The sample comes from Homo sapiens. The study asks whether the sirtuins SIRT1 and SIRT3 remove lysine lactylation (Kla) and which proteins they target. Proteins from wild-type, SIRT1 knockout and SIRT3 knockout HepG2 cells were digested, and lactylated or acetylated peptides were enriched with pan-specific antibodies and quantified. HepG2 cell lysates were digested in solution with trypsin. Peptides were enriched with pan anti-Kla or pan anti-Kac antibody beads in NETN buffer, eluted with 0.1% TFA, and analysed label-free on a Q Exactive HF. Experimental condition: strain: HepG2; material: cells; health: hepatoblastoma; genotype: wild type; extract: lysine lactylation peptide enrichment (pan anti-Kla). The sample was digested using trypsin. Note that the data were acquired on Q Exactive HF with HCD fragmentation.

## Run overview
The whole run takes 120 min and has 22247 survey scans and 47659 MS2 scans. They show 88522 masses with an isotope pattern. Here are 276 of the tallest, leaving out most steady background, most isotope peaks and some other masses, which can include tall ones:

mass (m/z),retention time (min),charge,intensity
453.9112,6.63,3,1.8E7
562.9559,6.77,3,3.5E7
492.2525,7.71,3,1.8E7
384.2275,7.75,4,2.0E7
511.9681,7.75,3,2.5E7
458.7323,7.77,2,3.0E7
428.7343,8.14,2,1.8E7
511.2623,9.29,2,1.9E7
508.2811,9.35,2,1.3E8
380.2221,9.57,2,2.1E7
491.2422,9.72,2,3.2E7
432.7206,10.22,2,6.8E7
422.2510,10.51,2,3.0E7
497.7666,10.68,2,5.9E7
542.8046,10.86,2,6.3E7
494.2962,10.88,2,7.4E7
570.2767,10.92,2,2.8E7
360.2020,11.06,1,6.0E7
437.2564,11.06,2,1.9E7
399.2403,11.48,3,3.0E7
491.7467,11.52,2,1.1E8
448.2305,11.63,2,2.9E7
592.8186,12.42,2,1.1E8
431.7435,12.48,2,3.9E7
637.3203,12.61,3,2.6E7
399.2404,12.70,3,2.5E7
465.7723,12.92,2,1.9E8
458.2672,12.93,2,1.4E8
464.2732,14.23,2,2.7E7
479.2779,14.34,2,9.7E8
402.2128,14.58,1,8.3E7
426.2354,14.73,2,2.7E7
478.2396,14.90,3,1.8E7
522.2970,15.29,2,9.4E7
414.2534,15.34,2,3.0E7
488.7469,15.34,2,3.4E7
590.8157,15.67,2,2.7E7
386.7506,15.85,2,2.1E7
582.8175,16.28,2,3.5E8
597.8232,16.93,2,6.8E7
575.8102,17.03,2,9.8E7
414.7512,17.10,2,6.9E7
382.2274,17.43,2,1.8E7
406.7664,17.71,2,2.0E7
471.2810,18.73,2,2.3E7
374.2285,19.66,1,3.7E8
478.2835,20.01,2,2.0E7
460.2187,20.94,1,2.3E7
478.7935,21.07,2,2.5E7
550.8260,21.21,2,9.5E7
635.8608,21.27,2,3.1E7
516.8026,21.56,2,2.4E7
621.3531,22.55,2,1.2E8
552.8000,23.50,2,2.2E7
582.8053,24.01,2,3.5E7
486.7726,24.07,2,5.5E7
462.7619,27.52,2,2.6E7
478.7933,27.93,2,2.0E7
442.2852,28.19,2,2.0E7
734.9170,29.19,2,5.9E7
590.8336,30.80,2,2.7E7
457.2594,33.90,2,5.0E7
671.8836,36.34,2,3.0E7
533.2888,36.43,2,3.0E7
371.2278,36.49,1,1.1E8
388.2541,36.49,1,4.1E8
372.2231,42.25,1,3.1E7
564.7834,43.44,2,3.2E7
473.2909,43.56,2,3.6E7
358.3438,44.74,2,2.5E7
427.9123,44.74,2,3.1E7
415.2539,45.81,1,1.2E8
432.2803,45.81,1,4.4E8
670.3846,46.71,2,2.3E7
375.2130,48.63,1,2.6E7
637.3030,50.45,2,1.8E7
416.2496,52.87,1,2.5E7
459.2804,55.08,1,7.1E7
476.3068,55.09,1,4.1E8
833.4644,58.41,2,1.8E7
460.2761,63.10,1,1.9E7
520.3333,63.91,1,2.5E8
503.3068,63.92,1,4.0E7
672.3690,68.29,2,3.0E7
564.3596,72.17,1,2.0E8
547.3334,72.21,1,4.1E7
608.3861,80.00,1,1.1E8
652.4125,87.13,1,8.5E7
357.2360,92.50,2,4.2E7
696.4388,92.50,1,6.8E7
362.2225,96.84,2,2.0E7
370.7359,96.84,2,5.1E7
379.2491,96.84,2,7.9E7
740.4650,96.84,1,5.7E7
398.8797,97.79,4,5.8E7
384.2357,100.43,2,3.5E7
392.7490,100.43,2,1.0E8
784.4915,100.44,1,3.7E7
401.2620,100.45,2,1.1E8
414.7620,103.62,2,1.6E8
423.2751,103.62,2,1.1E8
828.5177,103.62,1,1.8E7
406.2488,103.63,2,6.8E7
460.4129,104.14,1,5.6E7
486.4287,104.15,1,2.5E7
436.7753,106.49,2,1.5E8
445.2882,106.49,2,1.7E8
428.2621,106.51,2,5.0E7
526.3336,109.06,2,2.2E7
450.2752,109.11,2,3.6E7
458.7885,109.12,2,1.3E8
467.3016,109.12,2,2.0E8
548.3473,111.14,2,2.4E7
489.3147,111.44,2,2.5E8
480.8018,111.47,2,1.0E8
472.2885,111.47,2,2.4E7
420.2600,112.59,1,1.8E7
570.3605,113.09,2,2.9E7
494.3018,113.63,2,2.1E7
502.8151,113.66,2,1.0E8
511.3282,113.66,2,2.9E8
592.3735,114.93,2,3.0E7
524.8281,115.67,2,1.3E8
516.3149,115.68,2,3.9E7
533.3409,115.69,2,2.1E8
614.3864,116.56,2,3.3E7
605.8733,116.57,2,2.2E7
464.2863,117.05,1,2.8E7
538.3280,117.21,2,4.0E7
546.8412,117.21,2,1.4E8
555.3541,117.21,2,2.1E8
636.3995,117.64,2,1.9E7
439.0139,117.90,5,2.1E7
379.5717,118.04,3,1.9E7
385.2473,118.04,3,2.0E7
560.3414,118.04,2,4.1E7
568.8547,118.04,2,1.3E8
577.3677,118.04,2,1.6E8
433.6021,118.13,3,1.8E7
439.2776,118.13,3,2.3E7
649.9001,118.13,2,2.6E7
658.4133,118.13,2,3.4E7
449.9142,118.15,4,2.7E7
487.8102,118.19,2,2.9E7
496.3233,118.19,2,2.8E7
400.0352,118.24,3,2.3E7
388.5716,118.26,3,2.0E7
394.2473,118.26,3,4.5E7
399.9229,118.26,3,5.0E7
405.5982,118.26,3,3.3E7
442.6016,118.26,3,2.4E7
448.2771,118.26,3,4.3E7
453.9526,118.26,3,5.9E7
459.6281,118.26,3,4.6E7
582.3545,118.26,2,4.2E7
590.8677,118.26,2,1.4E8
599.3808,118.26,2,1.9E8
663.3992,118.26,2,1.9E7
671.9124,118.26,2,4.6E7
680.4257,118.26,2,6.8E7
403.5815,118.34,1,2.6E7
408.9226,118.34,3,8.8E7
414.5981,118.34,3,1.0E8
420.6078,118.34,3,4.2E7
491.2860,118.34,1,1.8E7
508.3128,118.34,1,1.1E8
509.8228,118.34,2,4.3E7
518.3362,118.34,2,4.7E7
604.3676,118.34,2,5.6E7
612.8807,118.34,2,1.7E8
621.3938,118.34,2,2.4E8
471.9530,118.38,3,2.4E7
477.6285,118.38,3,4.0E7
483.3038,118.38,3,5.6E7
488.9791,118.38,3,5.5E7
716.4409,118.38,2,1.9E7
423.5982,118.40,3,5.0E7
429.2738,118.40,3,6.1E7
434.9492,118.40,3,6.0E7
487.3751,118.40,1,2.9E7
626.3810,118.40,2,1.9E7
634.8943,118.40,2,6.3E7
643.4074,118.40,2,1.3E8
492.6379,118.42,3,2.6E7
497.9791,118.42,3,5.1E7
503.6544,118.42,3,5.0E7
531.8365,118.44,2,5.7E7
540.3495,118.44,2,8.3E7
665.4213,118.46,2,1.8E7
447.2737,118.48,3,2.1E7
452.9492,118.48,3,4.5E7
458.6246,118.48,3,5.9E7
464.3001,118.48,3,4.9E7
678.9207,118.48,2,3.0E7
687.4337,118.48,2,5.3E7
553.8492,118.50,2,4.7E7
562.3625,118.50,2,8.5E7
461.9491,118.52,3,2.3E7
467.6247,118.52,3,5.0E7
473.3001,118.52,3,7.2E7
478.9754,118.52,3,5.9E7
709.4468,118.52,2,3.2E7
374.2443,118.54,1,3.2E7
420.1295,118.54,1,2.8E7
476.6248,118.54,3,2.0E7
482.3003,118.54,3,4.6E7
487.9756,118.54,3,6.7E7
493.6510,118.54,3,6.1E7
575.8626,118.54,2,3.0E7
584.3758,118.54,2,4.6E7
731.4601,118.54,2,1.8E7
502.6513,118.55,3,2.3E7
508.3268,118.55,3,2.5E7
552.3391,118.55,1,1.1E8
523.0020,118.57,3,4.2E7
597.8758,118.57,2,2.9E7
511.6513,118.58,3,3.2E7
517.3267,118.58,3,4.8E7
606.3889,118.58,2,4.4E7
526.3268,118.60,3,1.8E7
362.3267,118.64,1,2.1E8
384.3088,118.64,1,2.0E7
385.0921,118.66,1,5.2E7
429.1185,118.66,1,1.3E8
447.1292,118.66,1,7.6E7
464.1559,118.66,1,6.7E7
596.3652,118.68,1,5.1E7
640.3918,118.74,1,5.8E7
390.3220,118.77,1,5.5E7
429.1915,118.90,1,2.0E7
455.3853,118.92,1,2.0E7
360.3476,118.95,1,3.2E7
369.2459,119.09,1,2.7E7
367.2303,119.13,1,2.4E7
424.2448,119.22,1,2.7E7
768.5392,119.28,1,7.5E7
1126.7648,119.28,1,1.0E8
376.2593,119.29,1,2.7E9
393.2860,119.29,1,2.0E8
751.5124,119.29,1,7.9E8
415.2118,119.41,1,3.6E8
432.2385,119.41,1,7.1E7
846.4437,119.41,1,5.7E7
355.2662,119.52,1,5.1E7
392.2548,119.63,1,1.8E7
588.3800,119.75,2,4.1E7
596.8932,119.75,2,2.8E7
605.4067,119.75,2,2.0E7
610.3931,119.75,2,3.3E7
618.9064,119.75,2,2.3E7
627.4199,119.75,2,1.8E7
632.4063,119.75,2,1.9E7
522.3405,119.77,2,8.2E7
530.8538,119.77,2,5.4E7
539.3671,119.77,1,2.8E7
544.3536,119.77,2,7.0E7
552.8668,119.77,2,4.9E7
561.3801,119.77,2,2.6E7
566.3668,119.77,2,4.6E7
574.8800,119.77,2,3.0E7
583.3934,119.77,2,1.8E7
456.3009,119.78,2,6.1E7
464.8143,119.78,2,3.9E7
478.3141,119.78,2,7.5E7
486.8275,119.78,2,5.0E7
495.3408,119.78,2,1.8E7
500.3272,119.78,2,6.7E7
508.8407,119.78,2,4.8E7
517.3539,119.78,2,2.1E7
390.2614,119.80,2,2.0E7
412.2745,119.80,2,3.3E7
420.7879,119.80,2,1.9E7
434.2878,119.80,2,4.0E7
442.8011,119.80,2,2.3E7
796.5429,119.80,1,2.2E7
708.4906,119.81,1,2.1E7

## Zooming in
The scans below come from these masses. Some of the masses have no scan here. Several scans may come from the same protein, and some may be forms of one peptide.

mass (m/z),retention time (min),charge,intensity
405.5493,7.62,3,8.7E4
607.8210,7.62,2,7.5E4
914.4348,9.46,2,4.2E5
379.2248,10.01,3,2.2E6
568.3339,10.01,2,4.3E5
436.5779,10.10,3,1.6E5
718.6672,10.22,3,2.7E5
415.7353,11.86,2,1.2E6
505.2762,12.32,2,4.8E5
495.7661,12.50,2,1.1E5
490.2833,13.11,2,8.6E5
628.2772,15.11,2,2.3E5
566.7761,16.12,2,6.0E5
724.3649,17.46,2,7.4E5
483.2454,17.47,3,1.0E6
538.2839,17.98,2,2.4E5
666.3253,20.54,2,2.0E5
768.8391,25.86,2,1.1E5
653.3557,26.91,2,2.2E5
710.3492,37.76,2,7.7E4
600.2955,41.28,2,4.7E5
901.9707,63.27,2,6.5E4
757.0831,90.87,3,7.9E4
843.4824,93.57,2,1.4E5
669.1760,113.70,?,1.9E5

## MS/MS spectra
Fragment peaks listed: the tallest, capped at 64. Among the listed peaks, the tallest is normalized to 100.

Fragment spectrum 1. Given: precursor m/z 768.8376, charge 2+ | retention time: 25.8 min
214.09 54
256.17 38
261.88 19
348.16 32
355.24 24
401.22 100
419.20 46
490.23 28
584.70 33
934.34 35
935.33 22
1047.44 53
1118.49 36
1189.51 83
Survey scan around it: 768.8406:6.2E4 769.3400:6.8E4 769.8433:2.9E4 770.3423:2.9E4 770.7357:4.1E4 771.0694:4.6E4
Peptide call: K[Lactyl]M[Oxidation]AALEC[Carbamidomethyl]EDPER - 40%
Assigned peaks: 401.22 = y3, 1189.51 = y10, 1047.44 = y8, 419.20 = b3, 256.17 = int(AAL), 1118.49 = y9, 934.34 = y7, 348.16 = b2, 490.23 = b4

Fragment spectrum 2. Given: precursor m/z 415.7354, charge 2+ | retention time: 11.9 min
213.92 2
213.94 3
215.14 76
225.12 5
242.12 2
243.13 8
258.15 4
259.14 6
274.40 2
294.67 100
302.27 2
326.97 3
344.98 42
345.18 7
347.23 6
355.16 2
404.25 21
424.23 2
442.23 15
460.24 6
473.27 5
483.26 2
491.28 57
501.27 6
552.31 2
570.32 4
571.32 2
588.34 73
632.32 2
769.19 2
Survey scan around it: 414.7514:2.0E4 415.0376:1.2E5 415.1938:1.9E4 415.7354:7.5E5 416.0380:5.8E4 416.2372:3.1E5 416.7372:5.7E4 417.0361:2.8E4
Peptide call: ELPSGK[Lactyl]K - 70%
Assigned peaks: 294.67 = y5²⁺, 215.14 = a2, 588.34 = y5, 491.28 = y4, 404.25 = y3, 442.23 = int(PSGK[Lactyl]), 243.13 = b2, 345.18 = int(SGK[Lactyl]), 347.23 = y2, 225.12 = b2-H2O, 473.27 = y4-H2O, 258.15 = int(GK[Lactyl]), 570.32 = y5-H2O, 242.12 = int(PSG)

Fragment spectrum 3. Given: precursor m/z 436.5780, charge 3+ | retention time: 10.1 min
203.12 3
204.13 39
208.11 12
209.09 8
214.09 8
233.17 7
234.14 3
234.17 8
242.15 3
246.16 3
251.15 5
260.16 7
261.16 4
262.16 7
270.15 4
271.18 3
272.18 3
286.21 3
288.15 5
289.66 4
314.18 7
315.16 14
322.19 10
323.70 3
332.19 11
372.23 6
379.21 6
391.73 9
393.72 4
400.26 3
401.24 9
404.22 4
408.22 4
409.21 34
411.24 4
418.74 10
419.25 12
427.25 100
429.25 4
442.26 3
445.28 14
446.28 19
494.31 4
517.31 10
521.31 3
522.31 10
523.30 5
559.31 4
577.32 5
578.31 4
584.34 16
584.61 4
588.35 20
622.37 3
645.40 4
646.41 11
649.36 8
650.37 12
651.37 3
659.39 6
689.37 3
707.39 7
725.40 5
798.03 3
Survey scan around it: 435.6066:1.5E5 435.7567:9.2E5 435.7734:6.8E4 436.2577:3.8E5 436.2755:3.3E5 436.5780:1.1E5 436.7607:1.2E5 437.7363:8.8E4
Peptide call: IHQAQAAAAK[Lactyl]AR - 40%
Assigned peaks: 588.35 = y5, 446.28 = y3, 517.31 = y4, 379.21 = b3, 659.39 = y6, 251.15 = b2, 289.66 = b5²⁺, 578.31 = b5, 429.25 = y3-NH3, 246.16 = y2

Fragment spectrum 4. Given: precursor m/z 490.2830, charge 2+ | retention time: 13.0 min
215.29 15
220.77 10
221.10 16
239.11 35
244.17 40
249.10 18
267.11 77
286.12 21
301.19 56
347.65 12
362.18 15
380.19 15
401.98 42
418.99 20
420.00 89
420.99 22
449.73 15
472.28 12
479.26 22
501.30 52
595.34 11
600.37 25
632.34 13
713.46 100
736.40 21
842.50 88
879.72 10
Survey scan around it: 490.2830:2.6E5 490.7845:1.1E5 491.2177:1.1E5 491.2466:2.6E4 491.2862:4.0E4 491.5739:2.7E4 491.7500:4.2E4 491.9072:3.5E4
Peptide call: HELVK[Lactyl]GPK - 90%
Assigned peaks: 713.46 = y6, 842.50 = y7, 267.11 = b2, 301.19 = y3, 501.30 = y4, 244.17 = y2, 239.11 = a2, 600.37 = y5, 479.26 = b4, 736.40 = b6, 249.10 = b2-H2O, 362.18 = b3-H2O, 380.19 = b3

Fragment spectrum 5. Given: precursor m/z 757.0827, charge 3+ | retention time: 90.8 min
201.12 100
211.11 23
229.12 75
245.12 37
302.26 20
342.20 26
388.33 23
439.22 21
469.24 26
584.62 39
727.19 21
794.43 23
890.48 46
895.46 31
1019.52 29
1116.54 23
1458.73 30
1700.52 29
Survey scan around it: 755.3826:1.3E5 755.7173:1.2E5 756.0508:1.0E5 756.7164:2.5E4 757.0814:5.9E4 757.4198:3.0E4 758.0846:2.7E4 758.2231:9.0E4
Peptide call: no reliable match

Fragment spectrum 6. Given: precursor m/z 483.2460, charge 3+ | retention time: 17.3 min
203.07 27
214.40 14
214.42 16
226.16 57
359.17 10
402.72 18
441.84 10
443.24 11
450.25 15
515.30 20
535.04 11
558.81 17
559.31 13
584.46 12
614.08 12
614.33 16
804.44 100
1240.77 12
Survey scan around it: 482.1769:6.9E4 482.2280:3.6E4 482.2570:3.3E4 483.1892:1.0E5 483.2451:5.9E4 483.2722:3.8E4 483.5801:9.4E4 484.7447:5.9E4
Peptide call: SDESPKPGK[Lactyl]FQR - 35%
Assigned peaks: 804.44 = y6, 226.16 = int(PK), 203.07 = b2, 515.30 = y8²⁺, 402.72 = y6²⁺, 558.81 = y9²⁺, 614.33 = y10-H2O²⁺, 450.25 = y3

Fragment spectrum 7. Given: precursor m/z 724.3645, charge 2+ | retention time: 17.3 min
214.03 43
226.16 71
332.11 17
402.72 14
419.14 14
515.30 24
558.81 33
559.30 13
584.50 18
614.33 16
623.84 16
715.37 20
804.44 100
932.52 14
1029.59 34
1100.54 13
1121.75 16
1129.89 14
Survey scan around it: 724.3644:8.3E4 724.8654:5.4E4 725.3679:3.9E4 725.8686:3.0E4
Peptide call: SDESPKPGK[Lactyl]FQR - 40%
Assigned peaks: 804.44 = y6, 226.16 = int(PK), 1029.59 = y8, 558.81 = y9²⁺, 515.30 = y8²⁺, 332.11 = b3, 614.33 = y10-H2O²⁺, 932.52 = y7, 419.14 = b4, 402.72 = y6²⁺

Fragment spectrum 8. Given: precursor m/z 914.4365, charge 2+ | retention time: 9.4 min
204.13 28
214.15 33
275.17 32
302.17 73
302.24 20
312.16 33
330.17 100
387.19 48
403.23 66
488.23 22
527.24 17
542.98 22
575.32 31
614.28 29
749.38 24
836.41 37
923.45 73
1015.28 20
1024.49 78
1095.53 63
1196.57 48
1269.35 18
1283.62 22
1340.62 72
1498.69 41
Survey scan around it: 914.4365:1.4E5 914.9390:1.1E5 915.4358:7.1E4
Peptide call: not identified

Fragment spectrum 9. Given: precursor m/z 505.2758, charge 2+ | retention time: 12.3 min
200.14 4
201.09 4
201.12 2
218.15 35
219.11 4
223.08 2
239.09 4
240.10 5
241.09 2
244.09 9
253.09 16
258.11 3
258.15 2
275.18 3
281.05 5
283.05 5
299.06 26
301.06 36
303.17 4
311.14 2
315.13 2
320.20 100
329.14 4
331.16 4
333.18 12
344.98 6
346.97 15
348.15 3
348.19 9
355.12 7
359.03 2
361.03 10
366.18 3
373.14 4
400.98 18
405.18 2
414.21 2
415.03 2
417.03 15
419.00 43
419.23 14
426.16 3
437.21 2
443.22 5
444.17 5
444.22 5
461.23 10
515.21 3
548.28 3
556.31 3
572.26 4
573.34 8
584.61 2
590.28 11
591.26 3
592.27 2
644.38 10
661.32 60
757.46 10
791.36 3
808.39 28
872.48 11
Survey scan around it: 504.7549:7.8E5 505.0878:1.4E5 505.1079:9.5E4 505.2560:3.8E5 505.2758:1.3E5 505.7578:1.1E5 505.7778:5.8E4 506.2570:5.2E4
Peptide call: HDLAPTK[Lactyl]R - 40%
Assigned peaks: 253.09 = b2, 872.48 = y7, 757.46 = y6, 644.38 = y5, 573.34 = y4, 219.11 = b4²⁺, 366.18 = b3, 556.31 = y4-NH3, 437.21 = b4

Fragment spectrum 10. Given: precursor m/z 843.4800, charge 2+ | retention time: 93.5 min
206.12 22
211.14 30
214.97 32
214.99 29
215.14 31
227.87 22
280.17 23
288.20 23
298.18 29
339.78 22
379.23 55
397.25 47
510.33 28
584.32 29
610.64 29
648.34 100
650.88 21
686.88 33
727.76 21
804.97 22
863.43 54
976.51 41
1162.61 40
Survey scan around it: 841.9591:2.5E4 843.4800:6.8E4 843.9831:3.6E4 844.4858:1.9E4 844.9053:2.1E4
Peptide call: ITVPLSVISQPM[Oxidation]K[Lactyl]GK - 35%
Assigned peaks: 648.34 = y5, 863.43 = y7, 397.25 = int(VPLS), 976.51 = y8, 1162.61 = y10, 686.88 = y12²⁺, 215.14 = b2, 298.18 = int(TVP), 510.33 = int(PLSVI), 280.17 = int(TVP-H2O)

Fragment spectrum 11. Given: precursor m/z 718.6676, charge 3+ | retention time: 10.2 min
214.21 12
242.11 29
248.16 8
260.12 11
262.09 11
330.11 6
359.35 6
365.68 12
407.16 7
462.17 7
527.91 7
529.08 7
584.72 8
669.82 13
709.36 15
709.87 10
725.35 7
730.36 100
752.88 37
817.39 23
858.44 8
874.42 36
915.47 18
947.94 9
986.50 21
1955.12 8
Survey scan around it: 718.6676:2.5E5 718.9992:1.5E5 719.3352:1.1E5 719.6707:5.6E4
Peptide call: STAM[Oxidation]NESSSGK[Lactyl]AGKPPC[Carbamidomethyl]GATK - 85%
Assigned peaks: 730.36 = y7, 752.88 = y15²⁺, 874.42 = y17²⁺, 242.11 = b3-H2O, 817.39 = y16²⁺, 986.50 = y10, 915.47 = y9, 709.36 = y14²⁺, 365.68 = y7²⁺, 260.12 = b3, 262.09 = int(M[Oxidation]N), 947.94 = y18²⁺, 858.44 = y8, 248.16 = y2, 407.16 = b4

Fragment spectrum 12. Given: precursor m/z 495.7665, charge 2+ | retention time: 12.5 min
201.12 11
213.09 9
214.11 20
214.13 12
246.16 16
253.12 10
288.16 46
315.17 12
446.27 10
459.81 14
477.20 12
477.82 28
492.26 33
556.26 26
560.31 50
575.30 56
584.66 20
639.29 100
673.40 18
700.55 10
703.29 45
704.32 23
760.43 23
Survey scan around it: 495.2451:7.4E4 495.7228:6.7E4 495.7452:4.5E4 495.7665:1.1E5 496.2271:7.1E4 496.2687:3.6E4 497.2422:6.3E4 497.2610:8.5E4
Peptide call: ETSLNK[Lactyl]AR - 75%
Assigned peaks: 560.31 = y4, 760.43 = y6, 673.40 = y5, 246.16 = y2, 315.17 = int(SLN), 446.27 = y3, 213.09 = b2-H2O

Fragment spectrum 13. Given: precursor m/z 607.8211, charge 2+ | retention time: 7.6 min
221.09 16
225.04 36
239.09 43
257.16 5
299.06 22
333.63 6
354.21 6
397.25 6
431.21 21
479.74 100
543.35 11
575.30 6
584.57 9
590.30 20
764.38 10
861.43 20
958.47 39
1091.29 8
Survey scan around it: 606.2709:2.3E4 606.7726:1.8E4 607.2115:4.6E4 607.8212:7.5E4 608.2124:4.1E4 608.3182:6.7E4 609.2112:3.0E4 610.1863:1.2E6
Peptide call: AGKPPC[Carbamidomethyl]GATK[Lactyl]R - 35%
Assigned peaks: 479.74 = y8²⁺, 958.47 = y8, 431.21 = y7²⁺, 861.43 = y7, 764.38 = y6, 354.21 = b4, 257.16 = b3

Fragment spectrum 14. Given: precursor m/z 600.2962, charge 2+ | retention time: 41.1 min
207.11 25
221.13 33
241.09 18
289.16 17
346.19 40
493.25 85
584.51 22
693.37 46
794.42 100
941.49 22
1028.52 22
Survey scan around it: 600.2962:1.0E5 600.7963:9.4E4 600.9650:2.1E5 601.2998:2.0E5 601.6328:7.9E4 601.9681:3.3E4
Peptide call: GNSFTK[Lactyl]FGNR - 90%
Assigned peaks: 794.42 = y6, 493.25 = y4, 693.37 = y5, 346.19 = y3, 941.49 = y7, 1028.52 = y8, 241.09 = b3-H2O, 289.16 = y2

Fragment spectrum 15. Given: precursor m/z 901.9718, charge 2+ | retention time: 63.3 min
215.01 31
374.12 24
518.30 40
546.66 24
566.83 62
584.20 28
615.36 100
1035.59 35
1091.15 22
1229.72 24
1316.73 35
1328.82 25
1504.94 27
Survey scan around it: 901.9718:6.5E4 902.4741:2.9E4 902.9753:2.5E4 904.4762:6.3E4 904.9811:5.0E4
Peptide call: EDEISPPPPNPVVK[Lactyl]GR - 40%
Assigned peaks: 615.36 = y11²⁺, 566.83 = y10²⁺, 518.30 = y9²⁺, 1035.59 = y9, 1316.73 = y12, 374.12 = b3, 1229.72 = y11

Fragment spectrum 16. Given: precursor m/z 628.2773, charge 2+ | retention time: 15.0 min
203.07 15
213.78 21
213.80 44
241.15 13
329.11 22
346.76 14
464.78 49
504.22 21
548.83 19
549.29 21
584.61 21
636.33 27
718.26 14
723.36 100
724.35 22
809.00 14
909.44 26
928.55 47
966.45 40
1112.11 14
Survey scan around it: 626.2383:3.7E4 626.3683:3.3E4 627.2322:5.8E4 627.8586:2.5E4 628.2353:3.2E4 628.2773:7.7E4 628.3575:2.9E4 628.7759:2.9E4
Peptide call: DSSGWSSSK[Lactyl]DK - 85%
Assigned peaks: 723.36 = y6, 966.45 = y8, 636.33 = y5, 909.44 = y7, 329.11 = b4-H2O, 549.29 = y4, 203.07 = b2

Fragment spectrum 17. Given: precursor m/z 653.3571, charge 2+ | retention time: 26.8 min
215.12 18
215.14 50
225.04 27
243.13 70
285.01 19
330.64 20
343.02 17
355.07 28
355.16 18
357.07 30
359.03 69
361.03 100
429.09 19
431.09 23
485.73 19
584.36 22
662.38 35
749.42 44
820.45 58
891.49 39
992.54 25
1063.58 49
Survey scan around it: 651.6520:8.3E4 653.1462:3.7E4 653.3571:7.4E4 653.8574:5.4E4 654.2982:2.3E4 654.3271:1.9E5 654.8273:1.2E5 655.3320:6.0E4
Peptide call: LEATAASSVK[Lactyl]TR - 85%
Assigned peaks: 243.13 = b2, 820.45 = y7, 215.14 = a2, 1063.58 = y10, 749.42 = y6, 891.49 = y8, 662.38 = y5, 992.54 = y9

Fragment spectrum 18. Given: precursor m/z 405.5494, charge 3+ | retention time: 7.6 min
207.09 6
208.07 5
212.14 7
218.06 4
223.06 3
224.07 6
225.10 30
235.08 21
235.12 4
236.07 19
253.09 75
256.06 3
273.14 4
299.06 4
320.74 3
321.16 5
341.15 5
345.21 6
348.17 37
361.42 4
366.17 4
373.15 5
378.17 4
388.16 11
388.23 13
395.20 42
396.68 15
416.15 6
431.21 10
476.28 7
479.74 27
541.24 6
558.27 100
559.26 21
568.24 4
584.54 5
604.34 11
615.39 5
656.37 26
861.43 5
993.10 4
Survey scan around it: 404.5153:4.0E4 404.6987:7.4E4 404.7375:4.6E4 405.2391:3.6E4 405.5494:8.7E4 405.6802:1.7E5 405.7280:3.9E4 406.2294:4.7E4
Peptide call: AGKPPC[Carbamidomethyl]GATK[Lactyl]R - 35%
Assigned peaks: 479.74 = y8²⁺, 604.34 = y5, 431.21 = y7²⁺, 476.28 = y3, 861.43 = y7

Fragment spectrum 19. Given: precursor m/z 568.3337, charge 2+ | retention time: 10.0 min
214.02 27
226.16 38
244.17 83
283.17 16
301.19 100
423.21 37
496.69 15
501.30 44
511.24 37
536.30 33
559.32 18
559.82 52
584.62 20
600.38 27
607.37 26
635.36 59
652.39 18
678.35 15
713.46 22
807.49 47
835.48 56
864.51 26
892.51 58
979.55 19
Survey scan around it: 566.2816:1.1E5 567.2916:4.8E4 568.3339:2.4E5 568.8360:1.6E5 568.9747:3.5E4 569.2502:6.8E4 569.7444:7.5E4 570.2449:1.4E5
Relative to scan 4, this peptide measures about 156.10 Da heavier. The peaks in common include scan 4's y2, y3, y4, y5 and y6. Shifted by that mass: that scan's b2 to 423.21 (b3 here), b3 to 536.30 (b4 here), b4 to 635.36 (b5 here), b6 to 892.51 (b7 here).
Peptide call: RHELVK[Lactyl]GPK - 90%
Assigned peaks: 301.19 = y3, 244.17 = y2, 635.36 = b5, 892.51 = b7, 835.48 = b6, 559.82 = precursor-NH3²⁺, 807.49 = a6, 501.30 = y4, 226.16 = y2-H2O, 423.21 = b3, 536.30 = b4, 600.38 = y5, 864.51 = a7, 607.37 = a5, 713.46 = y6, 979.55 = y8, 559.32 = precursor-H2O²⁺

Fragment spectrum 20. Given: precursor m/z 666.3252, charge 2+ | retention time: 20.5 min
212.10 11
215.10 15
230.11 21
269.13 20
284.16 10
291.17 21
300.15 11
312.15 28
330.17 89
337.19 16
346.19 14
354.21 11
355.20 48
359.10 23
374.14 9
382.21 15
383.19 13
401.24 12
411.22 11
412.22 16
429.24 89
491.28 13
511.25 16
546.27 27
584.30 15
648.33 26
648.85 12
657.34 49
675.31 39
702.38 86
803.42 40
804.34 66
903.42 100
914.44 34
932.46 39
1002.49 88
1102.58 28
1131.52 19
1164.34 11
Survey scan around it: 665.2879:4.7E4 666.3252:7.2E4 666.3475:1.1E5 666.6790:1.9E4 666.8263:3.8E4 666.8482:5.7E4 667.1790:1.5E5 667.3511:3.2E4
Peptide call: K[Lactyl]EVVEEAENGR - 90%
Assigned peaks: 903.42 = y8, 330.17 = b2, 429.24 = b3, 1002.49 = y9, 804.34 = y7, 657.34 = b5, 675.31 = y6, 312.15 = b2-H2O, 546.27 = y5, 1131.52 = y10, 346.19 = y3, 401.24 = a3, 411.22 = b3-H2O

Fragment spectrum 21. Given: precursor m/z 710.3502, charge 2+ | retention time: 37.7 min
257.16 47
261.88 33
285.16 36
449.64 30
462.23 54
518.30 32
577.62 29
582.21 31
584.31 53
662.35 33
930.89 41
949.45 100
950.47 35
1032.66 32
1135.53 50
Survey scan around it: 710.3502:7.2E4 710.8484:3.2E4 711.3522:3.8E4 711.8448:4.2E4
Peptide call: GNIWSAEK[Lactyl]GGNSK - 40%
Assigned peaks: 949.45 = y9, 462.23 = y5, 1135.53 = y10, 257.16 = a3, 285.16 = b3, 662.35 = y6

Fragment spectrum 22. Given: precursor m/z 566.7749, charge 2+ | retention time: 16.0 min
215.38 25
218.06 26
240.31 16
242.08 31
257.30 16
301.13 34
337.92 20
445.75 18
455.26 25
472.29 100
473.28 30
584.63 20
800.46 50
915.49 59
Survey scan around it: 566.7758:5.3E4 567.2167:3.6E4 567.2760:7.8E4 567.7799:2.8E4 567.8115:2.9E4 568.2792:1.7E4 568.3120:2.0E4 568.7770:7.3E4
Peptide call: GC[Carbamidomethyl]DGGTIPK[Lactyl]R - 40%
Assigned peaks: 472.29 = y3, 915.49 = y8, 800.46 = y7, 218.06 = b2, 455.26 = y3-NH3

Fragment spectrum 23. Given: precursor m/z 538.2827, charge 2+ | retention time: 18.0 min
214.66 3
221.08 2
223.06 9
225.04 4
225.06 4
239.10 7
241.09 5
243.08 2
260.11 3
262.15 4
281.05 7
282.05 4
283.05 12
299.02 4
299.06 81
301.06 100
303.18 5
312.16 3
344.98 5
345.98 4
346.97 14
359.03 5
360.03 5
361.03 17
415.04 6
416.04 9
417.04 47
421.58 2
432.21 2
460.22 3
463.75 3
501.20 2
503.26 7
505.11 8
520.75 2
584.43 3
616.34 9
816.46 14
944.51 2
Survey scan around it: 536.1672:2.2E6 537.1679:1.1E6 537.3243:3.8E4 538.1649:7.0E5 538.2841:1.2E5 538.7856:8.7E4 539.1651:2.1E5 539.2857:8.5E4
Peptide call: MQK[Lactyl]LAEQR - 40%
Assigned peaks: 816.46 = y6, 616.34 = y5, 503.26 = y4, 303.18 = y2, 460.22 = b3, 463.75 = y7-H2O²⁺, 260.11 = b2, 243.08 = b2-NH3, 944.51 = y7, 432.21 = y3

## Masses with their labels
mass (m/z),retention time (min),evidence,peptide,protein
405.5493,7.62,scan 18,AGKPPC[Carbamidomethyl]GATK[Lactyl]R (only a guess),"RTF2, if the peptide is right"
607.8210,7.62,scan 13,AGKPPC[Carbamidomethyl]GATK[Lactyl]R (only a guess),"RTF2, if the peptide is right"
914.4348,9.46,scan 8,unknown,-
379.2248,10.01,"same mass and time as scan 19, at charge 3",RHELVK[Lactyl]GPK,RTF2
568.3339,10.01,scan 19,RHELVK[Lactyl]GPK,RTF2
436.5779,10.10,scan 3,IHQAQAAAAK[Lactyl]AR (only a guess),"NFRKB, if the peptide is right"
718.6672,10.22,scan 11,STAM[Oxidation]NESSSGK[Lactyl]AGKPPC[Carbamidomethyl]GATK,RTF2
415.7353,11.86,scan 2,ELPSGK[Lactyl]K (uncertain),"PRDX6 (or a close relative), if the peptide is right"
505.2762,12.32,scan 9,HDLAPTK[Lactyl]R (only a guess),"LENG8, if the peptide is right"
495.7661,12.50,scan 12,ETSLNK[Lactyl]AR (uncertain),"NFRKB, if the peptide is right"
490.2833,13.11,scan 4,HELVK[Lactyl]GPK,RTF2
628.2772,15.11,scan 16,DSSGWSSSK[Lactyl]DK,DDX3X
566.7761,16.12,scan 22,GC[Carbamidomethyl]DGGTIPK[Lactyl]R (only a guess),"RTF2, if the peptide is right"
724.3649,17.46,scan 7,SDESPKPGK[Lactyl]FQR (only a guess),"ANLN, if the peptide is right"
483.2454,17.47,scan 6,SDESPKPGK[Lactyl]FQR (only a guess),"ANLN, if the peptide is right"
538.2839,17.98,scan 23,MQK[Lactyl]LAEQR (only a guess),"ANLN, if the peptide is right"
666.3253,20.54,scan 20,K[Lactyl]EVVEEAENGR,PTMA
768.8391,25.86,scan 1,K[Lactyl]M[Oxidation]AALEC[Carbamidomethyl]EDPER (only a guess),"LENG8, if the peptide is right"
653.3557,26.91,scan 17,LEATAASSVK[Lactyl]TR,ANLN
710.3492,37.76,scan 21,GNIWSAEK[Lactyl]GGNSK (only a guess),"ANLN, if the peptide is right"
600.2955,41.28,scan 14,GNSFTK[Lactyl]FGNR,LENG8
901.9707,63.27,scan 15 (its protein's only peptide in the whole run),EDEISPPPPNPVVK[Lactyl]GR (only a guess),"PRKAR1A, if the peptide is right (rests on one peptide)"
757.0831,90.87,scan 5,unknown,-
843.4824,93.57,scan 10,ITVPLSVISQPM[Oxidation]K[Lactyl]GK (only a guess),"NFRKB, if the peptide is right"
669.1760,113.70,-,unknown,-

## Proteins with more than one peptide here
- Scans 4, 11 and 19: 3 peptides of Replication termination factor 2 (RTF2, Q9BY42). These scans cover residues 11-19 and 246-266 of its 306 residues. Scans 13, 18 and 22 may belong here too.